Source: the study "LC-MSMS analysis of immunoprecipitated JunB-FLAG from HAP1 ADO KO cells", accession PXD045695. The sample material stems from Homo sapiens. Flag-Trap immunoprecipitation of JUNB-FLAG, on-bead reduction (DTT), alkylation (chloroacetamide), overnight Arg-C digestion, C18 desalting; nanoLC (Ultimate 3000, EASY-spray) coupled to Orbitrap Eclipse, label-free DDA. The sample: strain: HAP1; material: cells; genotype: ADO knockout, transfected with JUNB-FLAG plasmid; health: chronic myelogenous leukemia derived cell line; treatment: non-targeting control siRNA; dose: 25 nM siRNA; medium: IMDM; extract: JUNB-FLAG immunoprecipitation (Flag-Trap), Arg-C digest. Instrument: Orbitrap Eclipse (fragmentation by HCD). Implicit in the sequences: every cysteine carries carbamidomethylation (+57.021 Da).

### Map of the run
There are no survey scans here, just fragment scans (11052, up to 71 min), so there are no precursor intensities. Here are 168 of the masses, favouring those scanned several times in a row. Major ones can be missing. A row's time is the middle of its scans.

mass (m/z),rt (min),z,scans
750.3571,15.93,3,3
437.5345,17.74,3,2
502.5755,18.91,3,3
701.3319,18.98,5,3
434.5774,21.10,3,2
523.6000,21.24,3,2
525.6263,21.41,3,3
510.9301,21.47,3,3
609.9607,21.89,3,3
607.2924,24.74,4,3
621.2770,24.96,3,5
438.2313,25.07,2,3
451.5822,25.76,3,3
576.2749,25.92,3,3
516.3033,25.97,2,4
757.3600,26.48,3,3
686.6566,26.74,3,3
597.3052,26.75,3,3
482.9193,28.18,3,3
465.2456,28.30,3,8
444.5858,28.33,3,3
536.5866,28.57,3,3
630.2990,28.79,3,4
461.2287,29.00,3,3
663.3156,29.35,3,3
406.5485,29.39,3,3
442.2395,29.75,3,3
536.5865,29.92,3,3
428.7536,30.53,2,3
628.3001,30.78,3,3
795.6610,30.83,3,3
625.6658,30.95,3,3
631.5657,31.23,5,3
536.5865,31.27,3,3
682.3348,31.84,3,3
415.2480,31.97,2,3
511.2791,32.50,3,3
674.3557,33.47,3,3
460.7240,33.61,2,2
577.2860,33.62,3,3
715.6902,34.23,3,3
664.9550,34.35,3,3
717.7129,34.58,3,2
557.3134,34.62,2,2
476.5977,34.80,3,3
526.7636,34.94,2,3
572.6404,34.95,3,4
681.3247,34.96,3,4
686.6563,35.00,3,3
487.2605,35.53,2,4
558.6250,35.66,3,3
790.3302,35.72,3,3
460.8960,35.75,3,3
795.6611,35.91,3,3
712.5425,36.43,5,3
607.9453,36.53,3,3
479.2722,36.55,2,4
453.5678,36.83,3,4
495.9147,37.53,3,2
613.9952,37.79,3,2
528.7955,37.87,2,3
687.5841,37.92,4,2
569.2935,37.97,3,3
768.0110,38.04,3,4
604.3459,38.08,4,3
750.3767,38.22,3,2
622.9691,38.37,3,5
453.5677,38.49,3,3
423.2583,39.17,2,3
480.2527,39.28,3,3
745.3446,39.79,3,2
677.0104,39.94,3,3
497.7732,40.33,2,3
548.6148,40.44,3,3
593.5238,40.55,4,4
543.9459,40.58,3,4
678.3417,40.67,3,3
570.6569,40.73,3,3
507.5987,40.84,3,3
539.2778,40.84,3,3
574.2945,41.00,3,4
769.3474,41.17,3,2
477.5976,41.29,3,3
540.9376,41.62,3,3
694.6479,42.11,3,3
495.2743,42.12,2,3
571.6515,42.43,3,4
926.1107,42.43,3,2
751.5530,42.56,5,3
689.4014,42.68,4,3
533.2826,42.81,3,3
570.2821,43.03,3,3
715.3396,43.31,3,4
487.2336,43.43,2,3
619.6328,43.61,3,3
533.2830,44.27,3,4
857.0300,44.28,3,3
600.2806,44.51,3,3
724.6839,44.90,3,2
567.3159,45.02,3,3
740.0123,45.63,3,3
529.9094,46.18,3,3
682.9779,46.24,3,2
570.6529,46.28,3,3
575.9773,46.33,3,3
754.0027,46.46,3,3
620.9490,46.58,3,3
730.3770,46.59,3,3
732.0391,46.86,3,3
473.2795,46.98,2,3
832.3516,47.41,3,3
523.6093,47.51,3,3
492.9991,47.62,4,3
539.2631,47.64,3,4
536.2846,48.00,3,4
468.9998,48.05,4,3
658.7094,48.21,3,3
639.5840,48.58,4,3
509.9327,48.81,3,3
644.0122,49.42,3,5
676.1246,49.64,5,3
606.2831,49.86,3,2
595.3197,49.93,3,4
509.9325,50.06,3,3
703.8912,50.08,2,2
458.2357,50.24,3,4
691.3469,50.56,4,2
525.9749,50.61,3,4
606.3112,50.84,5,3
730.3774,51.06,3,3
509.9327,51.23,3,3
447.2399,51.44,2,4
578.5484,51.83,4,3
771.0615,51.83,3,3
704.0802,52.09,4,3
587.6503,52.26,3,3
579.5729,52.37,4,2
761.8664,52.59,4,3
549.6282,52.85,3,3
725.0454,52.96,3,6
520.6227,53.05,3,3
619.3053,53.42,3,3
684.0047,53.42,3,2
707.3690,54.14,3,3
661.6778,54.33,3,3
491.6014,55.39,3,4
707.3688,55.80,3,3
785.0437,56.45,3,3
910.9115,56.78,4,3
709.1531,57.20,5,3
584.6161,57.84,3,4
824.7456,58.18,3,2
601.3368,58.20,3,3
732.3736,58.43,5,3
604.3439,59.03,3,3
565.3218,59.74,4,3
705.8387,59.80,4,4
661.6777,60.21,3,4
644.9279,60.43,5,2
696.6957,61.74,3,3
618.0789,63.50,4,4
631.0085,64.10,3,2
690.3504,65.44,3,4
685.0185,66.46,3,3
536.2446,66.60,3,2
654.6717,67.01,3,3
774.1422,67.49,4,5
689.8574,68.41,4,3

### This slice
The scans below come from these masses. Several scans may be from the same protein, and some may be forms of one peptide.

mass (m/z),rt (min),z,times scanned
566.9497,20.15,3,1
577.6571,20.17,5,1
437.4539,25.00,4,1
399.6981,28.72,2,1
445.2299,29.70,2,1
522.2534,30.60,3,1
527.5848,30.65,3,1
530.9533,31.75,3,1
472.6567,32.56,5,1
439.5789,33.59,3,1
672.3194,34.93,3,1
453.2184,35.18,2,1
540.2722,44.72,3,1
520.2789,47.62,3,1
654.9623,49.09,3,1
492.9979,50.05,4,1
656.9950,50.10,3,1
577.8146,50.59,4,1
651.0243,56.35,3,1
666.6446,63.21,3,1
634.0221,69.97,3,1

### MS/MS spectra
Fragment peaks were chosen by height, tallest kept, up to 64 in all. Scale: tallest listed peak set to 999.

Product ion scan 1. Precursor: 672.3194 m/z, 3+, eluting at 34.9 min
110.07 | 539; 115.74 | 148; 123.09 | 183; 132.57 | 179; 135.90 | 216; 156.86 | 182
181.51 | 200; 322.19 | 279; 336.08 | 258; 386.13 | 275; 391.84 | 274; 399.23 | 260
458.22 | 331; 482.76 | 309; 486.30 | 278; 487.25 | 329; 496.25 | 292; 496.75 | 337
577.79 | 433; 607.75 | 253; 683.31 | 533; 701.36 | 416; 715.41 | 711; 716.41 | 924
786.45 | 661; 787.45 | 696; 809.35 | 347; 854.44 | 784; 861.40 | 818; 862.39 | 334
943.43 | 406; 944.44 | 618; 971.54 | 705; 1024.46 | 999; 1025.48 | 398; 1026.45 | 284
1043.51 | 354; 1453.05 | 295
Peak labels: imm(H) 110.07 | b3 399.23 | b9-H2O^2 487.25 | b9^2 496.25 | b10^2 577.79 | y5 701.36 | b8 854.44 | y6 861.40 | y7 1024.46
Top hit: RLEPPSSSHYCLYSYR 90%
Protein: Protein Njmu-R1 (C17orf75, Q9HAS0)

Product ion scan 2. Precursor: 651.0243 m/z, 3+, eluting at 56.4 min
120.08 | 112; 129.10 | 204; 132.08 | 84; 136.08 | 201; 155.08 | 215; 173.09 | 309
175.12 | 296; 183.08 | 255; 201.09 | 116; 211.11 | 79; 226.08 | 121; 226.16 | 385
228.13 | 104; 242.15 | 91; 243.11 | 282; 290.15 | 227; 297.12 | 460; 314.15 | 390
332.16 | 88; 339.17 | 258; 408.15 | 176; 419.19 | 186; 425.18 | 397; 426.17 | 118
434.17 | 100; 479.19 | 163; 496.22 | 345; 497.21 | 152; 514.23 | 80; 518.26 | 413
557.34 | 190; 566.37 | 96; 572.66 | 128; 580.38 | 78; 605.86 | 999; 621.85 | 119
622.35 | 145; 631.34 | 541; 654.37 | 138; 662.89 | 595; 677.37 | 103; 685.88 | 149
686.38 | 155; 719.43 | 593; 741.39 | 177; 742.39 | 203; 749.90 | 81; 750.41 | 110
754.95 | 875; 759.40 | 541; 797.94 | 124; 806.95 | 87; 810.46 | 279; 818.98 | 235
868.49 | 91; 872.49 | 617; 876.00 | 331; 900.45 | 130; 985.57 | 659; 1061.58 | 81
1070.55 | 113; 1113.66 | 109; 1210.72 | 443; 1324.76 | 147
Peak labels: a2 173.09 | y1 175.12 | b2-H2O 183.08 | b2 201.09 | int PK 226.16 | int IN 228.13 | int LQ 242.15 | int NQ 243.11 | y2 290.15 | b3-H2O 297.12 | int ANQ 314.15 | y3 419.19 | b4-H2O 425.18 | b5-H2O 496.22 | b5 514.23 | y4 518.26 | y9^2 557.34 | int PKLLQ 580.38 | y10^2 605.86 | y5 631.34 | y11-NH3^2 654.37 | y11^2 662.89 | y12^2 719.43 | y6-H2O 741.39 | y13^2 754.95 | y6 759.40 | y14-NH3^2 810.46 | y14^2 818.98 | y7 872.49 | y15^2 876.00 | y8 985.57 | b10-H2O 1061.58 | y9 1113.66 | y10 1210.72 | y11 1324.76
Top hit: EANQAINPKLLQLVEDR 99%
Protein: Probable ATP-dependent RNA helicase DDX5 (DDX5, P17844)

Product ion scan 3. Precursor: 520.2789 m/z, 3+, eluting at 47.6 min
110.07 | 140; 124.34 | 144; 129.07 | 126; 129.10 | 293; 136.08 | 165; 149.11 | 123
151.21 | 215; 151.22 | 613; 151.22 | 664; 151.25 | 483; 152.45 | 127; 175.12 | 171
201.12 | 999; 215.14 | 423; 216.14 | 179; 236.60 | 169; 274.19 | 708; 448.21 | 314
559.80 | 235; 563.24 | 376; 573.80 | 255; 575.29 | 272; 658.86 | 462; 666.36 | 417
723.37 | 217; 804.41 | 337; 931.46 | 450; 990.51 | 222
Peak labels: y1 175.12 | a2 215.14 | y2 274.19 | y9^2 573.80 | y4 575.29 | y11^2 658.86 | y12^2 723.37 | y7 931.46
Top hit: LEGLSKQLDWDVR 99%
Protein: Ceramide synthase 6 (CERS6, Q6ZMG9)

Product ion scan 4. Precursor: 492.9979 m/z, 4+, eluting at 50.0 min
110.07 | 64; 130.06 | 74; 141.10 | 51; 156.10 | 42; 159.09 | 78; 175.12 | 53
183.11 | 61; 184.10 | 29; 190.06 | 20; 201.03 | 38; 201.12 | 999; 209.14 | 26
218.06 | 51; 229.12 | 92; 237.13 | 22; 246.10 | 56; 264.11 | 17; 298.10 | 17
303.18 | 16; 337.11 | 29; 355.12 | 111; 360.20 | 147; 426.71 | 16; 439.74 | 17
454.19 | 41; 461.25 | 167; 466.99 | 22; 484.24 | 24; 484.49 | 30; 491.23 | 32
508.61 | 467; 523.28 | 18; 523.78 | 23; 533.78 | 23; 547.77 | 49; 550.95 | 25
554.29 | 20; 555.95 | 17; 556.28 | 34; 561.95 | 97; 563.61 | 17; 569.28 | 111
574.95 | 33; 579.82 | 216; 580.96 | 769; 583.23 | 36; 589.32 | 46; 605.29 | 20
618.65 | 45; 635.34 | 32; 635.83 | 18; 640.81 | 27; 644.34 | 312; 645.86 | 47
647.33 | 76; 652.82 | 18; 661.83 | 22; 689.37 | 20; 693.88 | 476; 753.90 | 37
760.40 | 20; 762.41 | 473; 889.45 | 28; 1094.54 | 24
Peak labels: imm(H) 110.07 | imm(W) 159.09 | y1 175.12 | int GC-CO 190.06 | a2 201.12 | int HV-CO 209.14 | int GC 218.06 | b2 229.12 | int HV 237.13 | int CH 298.10 | y2 303.18 | int GCH 355.12 | y3 360.20 | int GCHV 454.19 | y4 461.25 | y12^3 508.61 | y8^2 523.28 | y8^2 13C 523.78 | y13^3 561.95 | y9^2 579.82 | y14^3 580.96 | b5 583.23 | b10^2 605.29 | y15^3 618.65 | y10-H2O^2 635.34 | y10-NH3^2 635.83 | y10^2 644.34 | y5 647.33 | b11-H2O^2 652.82 | b11^2 661.83 | y11^2 693.88 | y12-NH3^2 753.90 | y6 760.40 | y12^2 762.41 | y7 889.45
Top hit: DLGCHVELRELWTGQR 99%
Protein: Armadillo repeat-containing protein 6 (ARMC6, Q6NXE6)

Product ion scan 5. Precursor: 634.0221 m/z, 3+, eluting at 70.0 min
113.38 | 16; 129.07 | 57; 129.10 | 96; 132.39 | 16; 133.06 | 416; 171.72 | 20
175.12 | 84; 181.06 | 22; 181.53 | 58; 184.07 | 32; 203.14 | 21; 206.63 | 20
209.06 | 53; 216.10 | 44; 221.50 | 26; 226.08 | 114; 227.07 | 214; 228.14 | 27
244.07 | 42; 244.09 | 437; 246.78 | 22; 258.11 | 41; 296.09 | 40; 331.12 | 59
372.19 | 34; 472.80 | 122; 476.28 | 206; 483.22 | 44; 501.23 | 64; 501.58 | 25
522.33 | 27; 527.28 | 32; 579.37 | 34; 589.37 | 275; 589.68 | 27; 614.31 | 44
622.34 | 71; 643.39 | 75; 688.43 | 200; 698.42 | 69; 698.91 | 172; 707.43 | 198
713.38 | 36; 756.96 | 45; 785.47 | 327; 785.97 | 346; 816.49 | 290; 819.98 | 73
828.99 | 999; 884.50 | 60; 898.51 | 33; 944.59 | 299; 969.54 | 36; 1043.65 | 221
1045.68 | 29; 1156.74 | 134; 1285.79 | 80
Peak labels: y1 175.12 | a2 216.10 | b2-H2O 226.08 | b2-NH3 227.07 | int VQ 228.14 | b2 244.09 | int QE 258.11 | b3 331.12 | int QSGV 372.19 | y8^2 472.80 | y4 476.28 | y9^2 522.33 | y5 589.37 | y11^2 643.39 | y6 688.43 | y12-H2O^2 698.42 | y12-NH3^2 698.91 | y12^2 707.43 | y13^2 756.96 | y14^2 785.47 | y14^2 13C 785.97 | y7 816.49 | y15-H2O^2 819.98 | y15^2 828.99 | y16-NH3^2 884.50 | y8 944.59 | y9 1043.65 | y10 1156.74 | y11 1285.79
Top hit: DQSGVQELVKQVLSTLR 99%
Protein: Armadillo repeat-containing protein 6 (ARMC6, Q6NXE6)

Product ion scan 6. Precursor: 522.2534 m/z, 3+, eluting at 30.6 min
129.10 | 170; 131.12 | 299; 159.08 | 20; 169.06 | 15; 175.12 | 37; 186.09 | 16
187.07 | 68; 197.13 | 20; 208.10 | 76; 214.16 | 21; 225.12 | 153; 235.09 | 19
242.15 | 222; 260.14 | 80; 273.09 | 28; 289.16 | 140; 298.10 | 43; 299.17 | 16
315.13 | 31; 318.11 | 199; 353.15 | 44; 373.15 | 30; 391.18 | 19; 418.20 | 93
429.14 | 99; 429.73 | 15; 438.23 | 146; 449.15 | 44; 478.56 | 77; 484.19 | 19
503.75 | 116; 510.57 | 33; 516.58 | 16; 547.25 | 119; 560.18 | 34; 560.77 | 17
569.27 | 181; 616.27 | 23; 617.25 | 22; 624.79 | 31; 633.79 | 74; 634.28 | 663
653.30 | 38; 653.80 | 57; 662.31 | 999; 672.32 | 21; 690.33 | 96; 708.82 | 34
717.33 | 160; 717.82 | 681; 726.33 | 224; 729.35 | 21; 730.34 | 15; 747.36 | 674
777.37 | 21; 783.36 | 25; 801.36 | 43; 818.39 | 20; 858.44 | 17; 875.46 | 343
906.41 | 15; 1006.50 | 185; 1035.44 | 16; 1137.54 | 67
Peak labels: int GE-CO 159.08 | int GE-H2O 169.06 | y1 175.12 | int QG 186.09 | int GE 187.07 | a2 214.16 | b2-NH3 225.12 | b2 242.15 | int MK 260.14 | y2 289.16 | b3 299.17 | int QGE 315.13 | int GEM 318.11 | int MMK 391.18 | y3 418.20 | y7^2 438.23 | int GEMM 449.15 | y8^2 503.75 | precursor-NH3^3 516.58 | y4 547.25 | y9-NH3^2 560.77 | y9^2 569.27 | y5-H2O 616.27 | y5-NH3 617.25 | y10-H2O^2 624.79 | y10^2 633.79 | y5 634.28 | y11-H2O^2 653.30 | y11-H2O^2 13C 653.80 | y11^2 662.31 | y12-H2O^2 717.33 | y12-NH3^2 717.82 | y12^2 726.33 | y6-H2O 729.35 | y6-NH3 730.34 | y6 747.36 | b7-NH3 801.36 | b7 818.39 | y7 875.46 | y8 1006.50 | y9 1137.54
Top hit: LQGEMMKLSEENR 99%
Protein: Vesicle-associated membrane protein-associated protein A (VAPA, Q9P0L0)

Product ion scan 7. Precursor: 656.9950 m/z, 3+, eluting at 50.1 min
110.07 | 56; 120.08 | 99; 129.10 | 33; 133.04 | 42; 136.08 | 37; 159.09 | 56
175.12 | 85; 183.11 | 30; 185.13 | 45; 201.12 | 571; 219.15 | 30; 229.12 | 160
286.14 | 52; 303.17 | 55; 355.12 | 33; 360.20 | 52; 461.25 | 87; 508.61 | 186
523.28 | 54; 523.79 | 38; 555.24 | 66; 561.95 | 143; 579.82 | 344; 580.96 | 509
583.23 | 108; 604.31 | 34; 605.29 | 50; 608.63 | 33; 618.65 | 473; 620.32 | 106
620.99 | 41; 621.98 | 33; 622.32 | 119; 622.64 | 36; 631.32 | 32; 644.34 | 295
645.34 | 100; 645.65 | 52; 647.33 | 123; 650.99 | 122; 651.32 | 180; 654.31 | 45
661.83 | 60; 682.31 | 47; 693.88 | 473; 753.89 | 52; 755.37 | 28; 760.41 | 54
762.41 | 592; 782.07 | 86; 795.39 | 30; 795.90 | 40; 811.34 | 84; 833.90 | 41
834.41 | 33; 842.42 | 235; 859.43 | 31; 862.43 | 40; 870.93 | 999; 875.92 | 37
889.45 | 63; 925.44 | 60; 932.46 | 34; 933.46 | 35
The same neutral mass as scan 4, at another charge and at about the same time. Recurring here: that scan's y8^2, y9^2, y10^2, y11^2, y12^2, y13^3, y14^3 and y15^3.
Peak labels: imm(H) 110.07 | imm(C(cam)) 133.04 | imm(W) 159.09 | y1 175.12 | a2 201.12 | b2 229.12 | b3 286.14 | int GCH 355.12 | y3 360.20 | y4 461.25 | y8^2 523.28 | a5 555.24 | y13^3 561.95 | y9^2 579.82 | y14^3 580.96 | b5 583.23 | b10^2 605.29 | y15^3 618.65 | y10^2 644.34 | y5 647.33 | precursor-H2O^3 650.99 | precursor-NH3^3 651.32 | b11^2 661.83 | y11^2 693.88 | y12-NH3^2 753.89 | y6 760.41 | y12^2 762.41 | b7 811.34 | b14^2 833.90 | y13^2 842.42 | y14-NH3^2 862.43 | y14^2 870.93 | y7 889.45
Top hit: DLGCHVELRELWTGQR 99%
Protein: Armadillo repeat-containing protein 6 (ARMC6, Q6NXE6)

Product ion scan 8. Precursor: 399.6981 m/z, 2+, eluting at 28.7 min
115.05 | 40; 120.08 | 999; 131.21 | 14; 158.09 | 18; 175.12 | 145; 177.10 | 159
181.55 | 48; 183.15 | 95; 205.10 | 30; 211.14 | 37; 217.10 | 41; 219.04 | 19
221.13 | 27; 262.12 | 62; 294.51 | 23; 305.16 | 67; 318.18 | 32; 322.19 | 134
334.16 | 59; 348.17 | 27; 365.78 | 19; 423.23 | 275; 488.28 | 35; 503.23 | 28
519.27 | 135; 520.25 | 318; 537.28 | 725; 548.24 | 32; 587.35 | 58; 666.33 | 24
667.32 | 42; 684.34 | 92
Peak labels: b2 115.05 | imm(F) 120.08 | y1-NH3 158.09 | y1 175.12 | int GF-CO 177.10 | int GF 205.10 | b3 262.12 | y2-NH3 305.16 | y2 322.19 | y5-NH3^2 334.16 | y3 423.23 | y4-H2O 519.27 | y4-NH3 520.25 | y4 537.28 | y5-H2O 666.33 | y5-NH3 667.32 | y5 684.34
Top hit: GGFNTFR 99%
Protein: Probable ATP-dependent RNA helicase DDX5 (DDX5, P17844)

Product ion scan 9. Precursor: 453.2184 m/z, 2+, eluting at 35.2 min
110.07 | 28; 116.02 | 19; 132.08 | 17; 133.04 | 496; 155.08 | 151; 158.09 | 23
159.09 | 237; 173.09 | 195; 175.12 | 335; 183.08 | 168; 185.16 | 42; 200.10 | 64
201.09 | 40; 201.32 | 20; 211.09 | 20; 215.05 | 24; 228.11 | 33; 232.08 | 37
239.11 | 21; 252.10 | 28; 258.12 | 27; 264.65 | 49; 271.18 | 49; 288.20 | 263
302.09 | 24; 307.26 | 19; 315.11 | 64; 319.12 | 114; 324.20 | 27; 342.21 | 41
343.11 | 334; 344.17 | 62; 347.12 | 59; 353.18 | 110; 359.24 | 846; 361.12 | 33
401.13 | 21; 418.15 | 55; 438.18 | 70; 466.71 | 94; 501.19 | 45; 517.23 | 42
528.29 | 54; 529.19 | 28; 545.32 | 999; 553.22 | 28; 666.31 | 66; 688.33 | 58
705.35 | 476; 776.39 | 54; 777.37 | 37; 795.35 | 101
Peak labels: imm(C(cam)) 133.04 | y1-NH3 158.09 | imm(W) 159.09 | a2 173.09 | y1 175.12 | b2-H2O 183.08 | b2 201.09 | int AC 232.08 | int WA 258.12 | y4-NH3^2 264.65 | y2-NH3 271.18 | y2 288.20 | int CW-CO 319.12 | y3-NH3 342.21 | b3-H2O 343.11 | int CW 347.12 | y5^2 353.18 | y3 359.24 | b3 361.12 | int ACW 418.15 | y4-NH3 528.29 | y4 545.32 | y5-NH3 688.33 | y5 705.35 | y6 776.39
Top hit: EACWALR 99%
Protein: Armadillo repeat-containing protein 6 (ARMC6, Q6NXE6)

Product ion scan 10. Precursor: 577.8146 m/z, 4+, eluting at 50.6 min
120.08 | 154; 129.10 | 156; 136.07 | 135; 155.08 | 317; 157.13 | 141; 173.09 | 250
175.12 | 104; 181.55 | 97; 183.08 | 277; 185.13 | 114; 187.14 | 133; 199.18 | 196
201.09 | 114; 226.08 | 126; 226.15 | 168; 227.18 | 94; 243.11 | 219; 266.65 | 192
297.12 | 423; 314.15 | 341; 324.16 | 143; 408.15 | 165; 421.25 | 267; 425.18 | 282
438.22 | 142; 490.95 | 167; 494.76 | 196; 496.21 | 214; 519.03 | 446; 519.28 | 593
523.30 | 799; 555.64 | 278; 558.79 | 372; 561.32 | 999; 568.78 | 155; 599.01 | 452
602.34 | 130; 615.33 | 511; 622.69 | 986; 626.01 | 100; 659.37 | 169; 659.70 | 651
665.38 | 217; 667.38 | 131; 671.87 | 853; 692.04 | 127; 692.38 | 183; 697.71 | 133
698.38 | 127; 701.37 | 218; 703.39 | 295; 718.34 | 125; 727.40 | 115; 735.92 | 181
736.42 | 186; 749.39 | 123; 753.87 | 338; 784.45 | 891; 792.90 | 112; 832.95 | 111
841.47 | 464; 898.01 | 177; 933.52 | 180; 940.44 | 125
Compared with scan 2, the neutral mass is about 357.18 Da heavier. Recurring here: scan 2's b2 and y1. Moved by the same mass, divided by the ion's charge: that scan's y9^2 to 735.92 (y13^2 here), y10^2 to 784.45 (y14^2 here), y11^2 to 841.47 (y15^2 here), y12^2 to 898.01 (y16^2 here), y13^2 to 933.52 (y17^2 here).
Peak labels: int AI-CO 157.13 | a2 173.09 | y1 175.12 | b2-H2O 183.08 | int AI 185.13 | int LL-CO 199.18 | b2 201.09 | int PK 226.15 | int LL 227.18 | int NQ 243.11 | y5^2 266.65 | b3-H2O 297.12 | int ANQ 314.15 | y6^2 324.16 | b4-H2O 425.18 | y8^2 438.22 | y13^3 490.95 | y9^2 494.76 | b5-H2O 496.21 | y14^3 523.30 | y10^2 558.79 | y15^3 561.32 | y16^3 599.01 | y11^2 615.33 | y17^3 622.69 | y18^3 665.38 | y12^2 671.87 | y19^3 703.39 | y13-NH3^2 727.40 | y13^2 735.92 | y13^2 13C 736.42 | y14^2 784.45 | y15-NH3^2 832.95 | y15^2 841.47 | y16^2 898.01 | y17^2 933.52
Top hit: EANQAINPKLLQLVEDRGSGR 99%
Protein: Probable ATP-dependent RNA helicase DDX5 (DDX5, P17844)

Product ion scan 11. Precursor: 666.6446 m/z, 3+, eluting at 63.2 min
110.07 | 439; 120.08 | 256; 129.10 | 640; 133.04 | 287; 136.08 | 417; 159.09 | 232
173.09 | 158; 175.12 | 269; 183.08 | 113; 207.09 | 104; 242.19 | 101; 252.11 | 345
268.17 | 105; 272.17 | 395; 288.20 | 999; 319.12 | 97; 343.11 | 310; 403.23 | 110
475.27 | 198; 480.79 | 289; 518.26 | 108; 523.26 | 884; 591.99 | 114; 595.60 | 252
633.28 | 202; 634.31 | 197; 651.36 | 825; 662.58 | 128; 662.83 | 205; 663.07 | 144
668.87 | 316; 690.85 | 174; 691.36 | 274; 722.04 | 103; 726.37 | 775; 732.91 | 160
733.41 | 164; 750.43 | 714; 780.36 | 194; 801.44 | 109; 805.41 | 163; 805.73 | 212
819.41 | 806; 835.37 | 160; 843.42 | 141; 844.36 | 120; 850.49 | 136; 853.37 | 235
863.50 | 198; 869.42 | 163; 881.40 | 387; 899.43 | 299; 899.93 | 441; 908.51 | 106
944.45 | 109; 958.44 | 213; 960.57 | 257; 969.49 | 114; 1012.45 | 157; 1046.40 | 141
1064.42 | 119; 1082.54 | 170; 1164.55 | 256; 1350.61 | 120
Against scan 9, the neutral mass is about 1092.49 Da heavier. Recurring here: scan 9's y1 and y2. Shifted by that mass, divided by the ion's charge: scan 9's y5^2 to 899.43 (y14^2 here).
Peak labels: imm(F) 120.08 | imm(C(cam)) 133.04 | imm(W) 159.09 | a2 173.09 | y1 175.12 | b2-H2O 183.08 | y2 288.20 | b3-H2O 343.11 | y3 403.23 | y4 518.26 | y5 633.28 | y10^2 634.31 | y11^2 690.85 | y11^2 13C 691.36 | y12^2 726.37 | y6 780.36 | y13^2 819.41 | b7-H2O 869.42 | y7 881.40 | y14^2 899.43 | y14^2 13C 899.93 | y8 1012.45
Top hit: EACWALRVMTFDDDIR 99%
Protein: Armadillo repeat-containing protein 6 (ARMC6, Q6NXE6)

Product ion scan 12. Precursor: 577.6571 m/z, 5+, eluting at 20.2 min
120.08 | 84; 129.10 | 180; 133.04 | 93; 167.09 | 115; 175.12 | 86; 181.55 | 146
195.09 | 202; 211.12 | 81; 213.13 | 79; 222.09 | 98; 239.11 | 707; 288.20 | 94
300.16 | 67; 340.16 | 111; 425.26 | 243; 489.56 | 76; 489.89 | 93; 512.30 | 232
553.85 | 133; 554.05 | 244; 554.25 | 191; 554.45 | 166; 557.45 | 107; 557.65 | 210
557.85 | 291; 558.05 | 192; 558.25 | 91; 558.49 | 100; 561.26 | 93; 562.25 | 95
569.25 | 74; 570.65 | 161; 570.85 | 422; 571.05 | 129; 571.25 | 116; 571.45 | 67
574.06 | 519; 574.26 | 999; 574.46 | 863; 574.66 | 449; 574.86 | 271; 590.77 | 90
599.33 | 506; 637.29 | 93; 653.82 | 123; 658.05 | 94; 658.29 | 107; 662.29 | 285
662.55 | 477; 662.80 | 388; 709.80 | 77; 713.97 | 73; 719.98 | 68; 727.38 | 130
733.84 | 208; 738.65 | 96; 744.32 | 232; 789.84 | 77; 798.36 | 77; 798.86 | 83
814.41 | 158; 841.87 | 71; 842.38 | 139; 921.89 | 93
Peak labels: imm(F) 120.08 | imm(C(cam)) 133.04 | y1 175.12 | a2 211.12 | y3^2 213.13 | b2 239.11 | y2 288.20 | y5^2 300.16 | b3 340.16 | y3 425.26 | y12^3 489.56 | y4 512.30 | y9^2 561.26 | precursor-H2O^5 574.06 | precursor-NH3^5 574.26 | precursor-NH3^5 13C 574.46 | precursor-NH3^5 13C2 574.66 | precursor-NH3^5 13C3 574.86 | y5 599.33 | b6-NH3 637.29 | y11^2 653.82 | b12^2 709.80 | y6 727.38 | y12^2 733.84 | y18^3 744.32 | y13-NH3^2 789.84 | y13^2 798.36 | y13^2 13C 798.86 | y7 814.41 | y14^2 841.87 | y15^2 921.89
Top hit: THTGEKPYQCSECGKCFSQSSHLR 99%
Protein: Zinc finger protein 22 (ZNF22, P17026)

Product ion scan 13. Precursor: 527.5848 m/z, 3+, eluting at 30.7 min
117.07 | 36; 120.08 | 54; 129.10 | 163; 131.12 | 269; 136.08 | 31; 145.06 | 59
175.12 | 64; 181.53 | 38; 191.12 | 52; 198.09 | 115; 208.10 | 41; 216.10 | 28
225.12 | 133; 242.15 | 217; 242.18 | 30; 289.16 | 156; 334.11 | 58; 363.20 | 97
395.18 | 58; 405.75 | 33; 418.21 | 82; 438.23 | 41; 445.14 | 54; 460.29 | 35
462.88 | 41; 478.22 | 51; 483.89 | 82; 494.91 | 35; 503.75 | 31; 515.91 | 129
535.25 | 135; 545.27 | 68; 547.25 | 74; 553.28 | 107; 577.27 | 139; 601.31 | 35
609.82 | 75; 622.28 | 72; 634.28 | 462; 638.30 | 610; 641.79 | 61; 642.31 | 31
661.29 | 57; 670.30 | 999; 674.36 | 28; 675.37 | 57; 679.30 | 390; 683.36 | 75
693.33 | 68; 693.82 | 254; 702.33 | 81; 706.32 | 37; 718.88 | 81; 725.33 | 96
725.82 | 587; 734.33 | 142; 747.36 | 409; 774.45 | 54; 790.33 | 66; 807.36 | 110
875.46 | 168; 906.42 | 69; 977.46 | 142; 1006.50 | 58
Against scan 6, the neutral mass is about 15.99 Da heavier. Recurring here: scan 6's y3, y4, y5, y6, y7, y7^2, y8 and y8^2. Moved by the same mass, divided by the ion's charge: scan 6's y9^2 to 577.27, y10^2 to 641.79, y11^2 to 670.30, y12^2 to 734.33.
Peak labels: y1 175.12 | b2-NH3 225.12 | b2 242.15 | y2 289.16 | int GEM[Oxidation] 334.11 | y3 418.21 | y7^2 438.23 | y8^2 503.75 | y9-CH4SO^2 545.27 | y4 547.25 | y9^2 577.27 | y5 634.28 | y11-CH4SO^2 638.30 | y10^2 641.79 | y11-H2O^2 661.29 | y11^2 670.30 | y12-CH4SO^2 702.33 | y12-H2O^2 725.33 | y12-NH3^2 725.82 | y12^2 734.33 | y6 747.36 | y7 875.46 | y8 1006.50
Top hit: LQGEM[Oxidation]MKLSEENR 98%
Protein: Vesicle-associated membrane protein-associated protein A (VAPA, Q9P0L0)
Looks chimeric with: GSAFLKAVQGSGDTSR, charge 3, m/z 527.61; its peaks: b2 145.06 | b3 216.10 | y3 363.20 | y4 478.22 | y5 535.25 | y6 622.28 | y7 679.30 | b8 774.45 | y8 807.36 | y9 906.42 | y10 977.46

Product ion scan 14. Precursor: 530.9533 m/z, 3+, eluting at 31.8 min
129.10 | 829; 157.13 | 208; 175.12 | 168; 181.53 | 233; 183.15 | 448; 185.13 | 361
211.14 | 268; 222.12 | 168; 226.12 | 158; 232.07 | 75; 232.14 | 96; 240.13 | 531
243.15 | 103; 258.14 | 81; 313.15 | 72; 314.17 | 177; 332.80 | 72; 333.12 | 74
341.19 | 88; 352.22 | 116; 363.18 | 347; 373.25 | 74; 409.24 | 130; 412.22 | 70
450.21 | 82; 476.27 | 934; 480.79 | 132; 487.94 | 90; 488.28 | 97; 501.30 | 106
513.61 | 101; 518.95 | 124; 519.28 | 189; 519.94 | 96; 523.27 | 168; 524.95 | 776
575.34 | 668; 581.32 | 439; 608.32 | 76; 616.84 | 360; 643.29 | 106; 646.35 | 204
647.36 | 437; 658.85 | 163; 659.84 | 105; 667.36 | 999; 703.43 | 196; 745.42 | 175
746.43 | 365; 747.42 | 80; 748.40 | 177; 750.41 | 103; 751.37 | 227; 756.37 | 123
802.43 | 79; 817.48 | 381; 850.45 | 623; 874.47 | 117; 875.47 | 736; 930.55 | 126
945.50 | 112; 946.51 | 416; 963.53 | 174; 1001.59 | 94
Peak labels: y1 175.12 | y2 232.14 | b2-H2O 240.13 | int NK 243.15 | b2 258.14 | b3-H2O 341.19 | y6^2 352.22 | y3 363.18 | y7^2 409.24 | b4-H2O 412.22 | y4 476.27 | y13^3 487.94 | y13^3 13C 488.28 | y9^2 501.30 | precursor-H2O^3 524.95 | y5 575.34 | y10^2 581.32 | y11-NH3^2 608.32 | y11^2 616.84 | b6-H2O 643.29 | y12-NH3^2 658.85 | y12^2 667.36 | y6 703.43 | b7-H2O 756.37 | y7 817.48 | y8 930.55 | y9 1001.59
Top hit: EKTACAINKVLMGR 99%
Protein: Protein FAM98A (FAM98A, Q8NCA5) (or a close relative)
Looks chimeric with: IAEVDASVVR, charge 2, m/z 529.80; its peaks: b2 185.13 | b3 314.17 | y6 646.35 | y7 745.42 | y8 874.47 | y9 945.50

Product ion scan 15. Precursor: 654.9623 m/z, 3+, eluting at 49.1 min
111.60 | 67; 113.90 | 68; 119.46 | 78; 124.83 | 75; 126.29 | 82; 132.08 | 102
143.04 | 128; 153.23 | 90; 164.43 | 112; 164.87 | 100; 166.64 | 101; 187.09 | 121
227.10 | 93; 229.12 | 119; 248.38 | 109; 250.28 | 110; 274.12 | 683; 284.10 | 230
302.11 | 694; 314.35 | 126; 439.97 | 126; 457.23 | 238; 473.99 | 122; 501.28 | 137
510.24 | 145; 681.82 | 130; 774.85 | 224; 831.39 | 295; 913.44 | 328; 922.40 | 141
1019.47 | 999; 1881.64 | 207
Peak labels: int LD 229.12 | a2 274.12 | b2-H2O 284.10 | b2 302.11 | y8^2 510.24 | y13^2 774.85 | y14^2 831.39 | y8 1019.47
Top hit: DWLDASQQPGHQDFYR 90%
Protein: E3 ubiquitin-protein ligase TRIM8 (TRIM8, Q9BZR9)

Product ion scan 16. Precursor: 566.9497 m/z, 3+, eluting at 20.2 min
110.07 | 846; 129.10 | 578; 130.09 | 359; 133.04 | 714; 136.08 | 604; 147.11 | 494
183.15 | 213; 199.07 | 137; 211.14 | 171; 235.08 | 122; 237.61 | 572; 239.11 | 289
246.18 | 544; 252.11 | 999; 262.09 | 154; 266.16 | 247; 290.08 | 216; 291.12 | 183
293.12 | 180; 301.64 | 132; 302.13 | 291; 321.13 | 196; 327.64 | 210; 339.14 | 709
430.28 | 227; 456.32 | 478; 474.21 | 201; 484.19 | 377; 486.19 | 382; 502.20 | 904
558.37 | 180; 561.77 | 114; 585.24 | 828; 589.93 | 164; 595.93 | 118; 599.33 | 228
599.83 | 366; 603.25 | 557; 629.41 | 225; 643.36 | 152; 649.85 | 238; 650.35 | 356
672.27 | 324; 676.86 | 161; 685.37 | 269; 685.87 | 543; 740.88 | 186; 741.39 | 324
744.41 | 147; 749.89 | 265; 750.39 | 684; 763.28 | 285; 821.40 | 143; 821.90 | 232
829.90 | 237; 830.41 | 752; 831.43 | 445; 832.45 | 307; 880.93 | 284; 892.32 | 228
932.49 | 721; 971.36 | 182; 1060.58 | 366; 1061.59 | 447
Peak labels: imm(H) 110.07 | imm(C(cam)) 133.04 | y4 430.28 | b8^2 486.19 | y5 558.37 | y6 629.41 | b8 971.36
Top hit: SAHRDCEDVAKAALR 90%
Protein: Armadillo repeat-containing protein 6 (ARMC6, Q6NXE6)

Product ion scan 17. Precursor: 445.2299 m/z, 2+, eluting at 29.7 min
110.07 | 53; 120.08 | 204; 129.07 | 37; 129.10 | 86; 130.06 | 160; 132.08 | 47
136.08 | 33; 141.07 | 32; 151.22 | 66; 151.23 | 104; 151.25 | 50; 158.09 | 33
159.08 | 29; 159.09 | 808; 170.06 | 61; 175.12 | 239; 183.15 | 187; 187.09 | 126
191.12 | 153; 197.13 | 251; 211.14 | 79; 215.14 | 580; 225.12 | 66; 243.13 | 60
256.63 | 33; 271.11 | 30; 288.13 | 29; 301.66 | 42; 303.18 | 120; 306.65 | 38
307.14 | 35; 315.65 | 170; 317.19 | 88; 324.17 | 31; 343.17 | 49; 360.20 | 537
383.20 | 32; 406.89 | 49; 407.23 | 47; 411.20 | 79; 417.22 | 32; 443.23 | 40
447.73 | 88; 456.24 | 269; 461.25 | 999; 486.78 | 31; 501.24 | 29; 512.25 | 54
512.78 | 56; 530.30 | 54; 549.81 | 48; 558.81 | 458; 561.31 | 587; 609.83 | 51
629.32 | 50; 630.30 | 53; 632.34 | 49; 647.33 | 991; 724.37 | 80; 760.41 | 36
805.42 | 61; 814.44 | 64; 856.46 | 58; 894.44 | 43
Compared with scan 4, the neutral mass is about 1079.52 Da lighter. The peaks in common include scan 4's y1, y2, y3, y4, y5 and y6.
Peak labels: int TG-H2O 141.07 | y1-NH3 158.09 | int TG 159.08 | imm(W) 159.09 | y1 175.12 | a2 215.14 | b2-H2O 225.12 | b2 243.13 | int WT 288.13 | y2 303.18 | y5-NH3^2 315.65 | y5^2 324.17 | y3-NH3 343.17 | y3 360.20 | b3-H2O 411.20 | y4-H2O 443.23 | y4 461.25 | b4-H2O 512.25 | y5-H2O 629.32 | y5-NH3 630.30 | y5 647.33 | y6 760.41
Top hit: ELWTGQR 99%
Protein: Armadillo repeat-containing protein 6 (ARMC6, Q6NXE6)

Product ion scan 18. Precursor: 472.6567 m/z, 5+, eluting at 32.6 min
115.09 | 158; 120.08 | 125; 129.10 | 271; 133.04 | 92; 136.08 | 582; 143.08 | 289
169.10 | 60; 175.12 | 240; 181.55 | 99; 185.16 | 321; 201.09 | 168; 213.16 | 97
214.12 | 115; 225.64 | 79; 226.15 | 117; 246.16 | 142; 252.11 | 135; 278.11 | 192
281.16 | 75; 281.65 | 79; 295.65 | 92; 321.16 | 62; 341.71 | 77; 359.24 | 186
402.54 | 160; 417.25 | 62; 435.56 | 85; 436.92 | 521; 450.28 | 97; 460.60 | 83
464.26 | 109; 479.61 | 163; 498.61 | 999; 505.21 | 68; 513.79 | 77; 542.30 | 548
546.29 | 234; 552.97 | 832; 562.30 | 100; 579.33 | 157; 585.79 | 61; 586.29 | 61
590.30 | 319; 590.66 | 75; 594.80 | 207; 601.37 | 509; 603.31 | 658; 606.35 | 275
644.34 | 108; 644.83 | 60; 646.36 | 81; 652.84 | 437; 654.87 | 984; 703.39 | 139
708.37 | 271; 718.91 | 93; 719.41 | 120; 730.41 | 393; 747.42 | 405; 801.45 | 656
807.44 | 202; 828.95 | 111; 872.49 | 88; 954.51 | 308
Peak labels: imm(C(cam)) 133.04 | imm(Y) 136.08 | int AP 169.10 | y1 175.12 | int PK 226.15 | int YGG 278.11 | b5^2 295.65 | y3 417.25 | y11^3 436.92 | y12^3 460.60 | y13^3 479.61 | y14^3 498.61 | y8^2 513.79 | y9^2 542.30 | y15^3 552.97 | a5 562.30 | b5 590.30 | y16^3 590.66 | y10^2 606.35 | y11-NH3^2 646.36 | y11^2 654.87 | b6 703.39 | y13^2 718.91 | y13^2 13C 719.41 | y14^2 747.42 | y15^2 828.95
Top hit: LKSTCIYGGAPKGPQIRDLER 99%
Protein: Probable ATP-dependent RNA helicase DDX5 (DDX5, P17844) (or a close relative)
Looks chimeric with: AAAEELLAR, charge 2, m/z 472.26; its peaks: b2 143.08 | b3 214.12 | y2 246.16 | y3 359.24 | y5 601.37 | y6 730.41 | y7 801.45 | y8 872.49

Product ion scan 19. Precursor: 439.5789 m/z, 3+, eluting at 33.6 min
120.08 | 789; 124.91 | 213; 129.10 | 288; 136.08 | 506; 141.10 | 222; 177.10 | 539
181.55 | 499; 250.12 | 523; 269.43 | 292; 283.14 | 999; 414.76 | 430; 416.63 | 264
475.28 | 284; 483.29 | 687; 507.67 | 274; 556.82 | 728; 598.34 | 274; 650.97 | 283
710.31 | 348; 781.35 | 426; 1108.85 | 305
Peak labels: imm(F) 120.08 | a2 177.10 | y7^2 414.76 | y8^2 483.29 | y9^2 556.82
Top hit: GFFHGVREIVR 90%
Protein: Tricarboxylate transport protein, mitochondrial (SLC25A1, P53007)

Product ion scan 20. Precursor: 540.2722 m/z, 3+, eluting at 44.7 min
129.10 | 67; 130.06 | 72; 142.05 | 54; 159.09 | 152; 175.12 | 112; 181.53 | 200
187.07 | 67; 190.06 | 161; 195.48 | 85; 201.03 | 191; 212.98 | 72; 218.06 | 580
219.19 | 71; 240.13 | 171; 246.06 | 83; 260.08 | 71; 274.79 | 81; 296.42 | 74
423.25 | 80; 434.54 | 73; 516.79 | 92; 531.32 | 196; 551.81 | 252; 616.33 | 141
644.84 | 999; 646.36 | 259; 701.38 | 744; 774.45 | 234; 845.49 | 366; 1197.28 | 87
Peak labels: imm(W) 159.09 | y1 175.12 | int GE 187.07 | a2 190.06 | b2 218.06 | y8^2 423.25 | y5 531.32 | y10^2 551.81 | y11^2 616.33 | y12^2 644.84 | y6 646.36 | y13^2 701.38 | y7 774.45 | y8 845.49
Top hit: GCIGEAWAKDSGLVR 99%
Protein: E3 ubiquitin-protein ligase TRIM8 (TRIM8, Q9BZR9)

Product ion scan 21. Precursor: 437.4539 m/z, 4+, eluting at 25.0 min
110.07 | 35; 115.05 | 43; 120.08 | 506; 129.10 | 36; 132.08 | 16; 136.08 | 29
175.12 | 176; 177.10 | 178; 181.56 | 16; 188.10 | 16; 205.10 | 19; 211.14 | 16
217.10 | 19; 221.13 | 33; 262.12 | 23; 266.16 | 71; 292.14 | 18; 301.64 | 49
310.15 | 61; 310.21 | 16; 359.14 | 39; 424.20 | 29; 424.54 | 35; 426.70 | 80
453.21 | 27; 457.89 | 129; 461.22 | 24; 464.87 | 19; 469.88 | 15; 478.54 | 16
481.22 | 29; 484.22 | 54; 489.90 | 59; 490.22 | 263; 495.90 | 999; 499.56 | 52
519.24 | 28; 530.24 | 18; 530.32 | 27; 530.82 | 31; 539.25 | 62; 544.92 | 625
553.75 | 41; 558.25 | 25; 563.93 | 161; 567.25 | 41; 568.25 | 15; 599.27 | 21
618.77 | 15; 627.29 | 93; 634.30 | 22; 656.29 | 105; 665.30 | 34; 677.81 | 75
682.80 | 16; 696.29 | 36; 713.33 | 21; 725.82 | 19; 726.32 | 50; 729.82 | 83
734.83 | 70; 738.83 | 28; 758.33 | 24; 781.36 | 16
Relative to scan 8, the neutral mass is about 948.40 Da heavier. Recurring here: scan 8's b2, b3 and y1.
Peak labels: b2 115.05 | imm(F) 120.08 | imm(Y) 136.08 | y1 175.12 | int GF-CO 177.10 | int GF 205.10 | b3 262.12 | y9^3 424.20 | y9^3 13C 424.54 | y6^2 426.70 | y3 453.21 | y10^3 457.89 | y7^2 484.22 | y11^3 495.90 | y12^3 544.92 | y8-NH3^2 553.75 | y13^3 563.93 | y4 567.25 | y9-NH3^2 627.29 | y10-NH3^2 677.81 | y5 696.29 | y11-NH3^2 734.83
Top hit: GGFNTFRDRENYDR 99%
Protein: Probable ATP-dependent RNA helicase DDX5 (DDX5, P17844)

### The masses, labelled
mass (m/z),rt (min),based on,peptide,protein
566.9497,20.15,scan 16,SAHRDCEDVAKAALR,ARMC6
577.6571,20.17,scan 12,THTGEKPYQCSECGKCFSQSSHLR,ZNF22
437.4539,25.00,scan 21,GGFNTFRDRENYDR,DDX5
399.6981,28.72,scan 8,GGFNTFR,DDX5
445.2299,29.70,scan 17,ELWTGQR,ARMC6
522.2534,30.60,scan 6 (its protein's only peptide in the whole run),LQGEMMKLSEENR,VAPA (rests on one peptide)
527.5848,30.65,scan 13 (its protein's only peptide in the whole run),LQGEM[Oxidation]MKLSEENR,VAPA (rests on one peptide)
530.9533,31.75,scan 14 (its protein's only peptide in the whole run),EKTACAINKVLMGR,FAM98A (or a close relative) (rests on one peptide)
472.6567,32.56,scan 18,LKSTCIYGGAPKGPQIRDLER,DDX5 (or a close relative)
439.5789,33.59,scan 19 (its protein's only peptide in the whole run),GFFHGVREIVR,SLC25A1 (rests on one peptide)
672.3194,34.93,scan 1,RLEPPSSSHYCLYSYR,C17orf75
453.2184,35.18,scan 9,EACWALR,ARMC6
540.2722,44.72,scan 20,GCIGEAWAKDSGLVR,TRIM8
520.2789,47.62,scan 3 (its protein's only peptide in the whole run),LEGLSKQLDWDVR,CERS6 (rests on one peptide)
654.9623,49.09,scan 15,DWLDASQQPGHQDFYR,TRIM8
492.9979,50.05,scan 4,DLGCHVELRELWTGQR,ARMC6
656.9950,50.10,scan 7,DLGCHVELRELWTGQR,ARMC6
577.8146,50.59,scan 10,EANQAINPKLLQLVEDRGSGR,DDX5
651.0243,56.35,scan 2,EANQAINPKLLQLVEDR,DDX5
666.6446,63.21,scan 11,EACWALRVMTFDDDIR,ARMC6
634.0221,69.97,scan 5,DQSGVQELVKQVLSTLR,ARMC6

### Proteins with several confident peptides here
- Scans 2, 8, 10, 18 and 21: 5 peptides of Probable ATP-dependent RNA helicase DDX5 (DDX5, P17844). These scans cover residues 196-216, 462-482 and 503-516 of its 614 residues. 1 of the peptides could also come from a close relative.
- Scans 4, 5, 7, 9, 11, 16 and 17: 6 peptides of Armadillo repeat-containing protein 6 (ARMC6, Q6NXE6). These scans cover residues 241-256, 336-352 and 466-496 of its 501 residues.
- Scans 15 and 20: 2 peptides of E3 ubiquitin-protein ligase TRIM8 (TRIM8, Q9BZR9). These scans cover residues 37-51 and 523-538 of its 551 residues.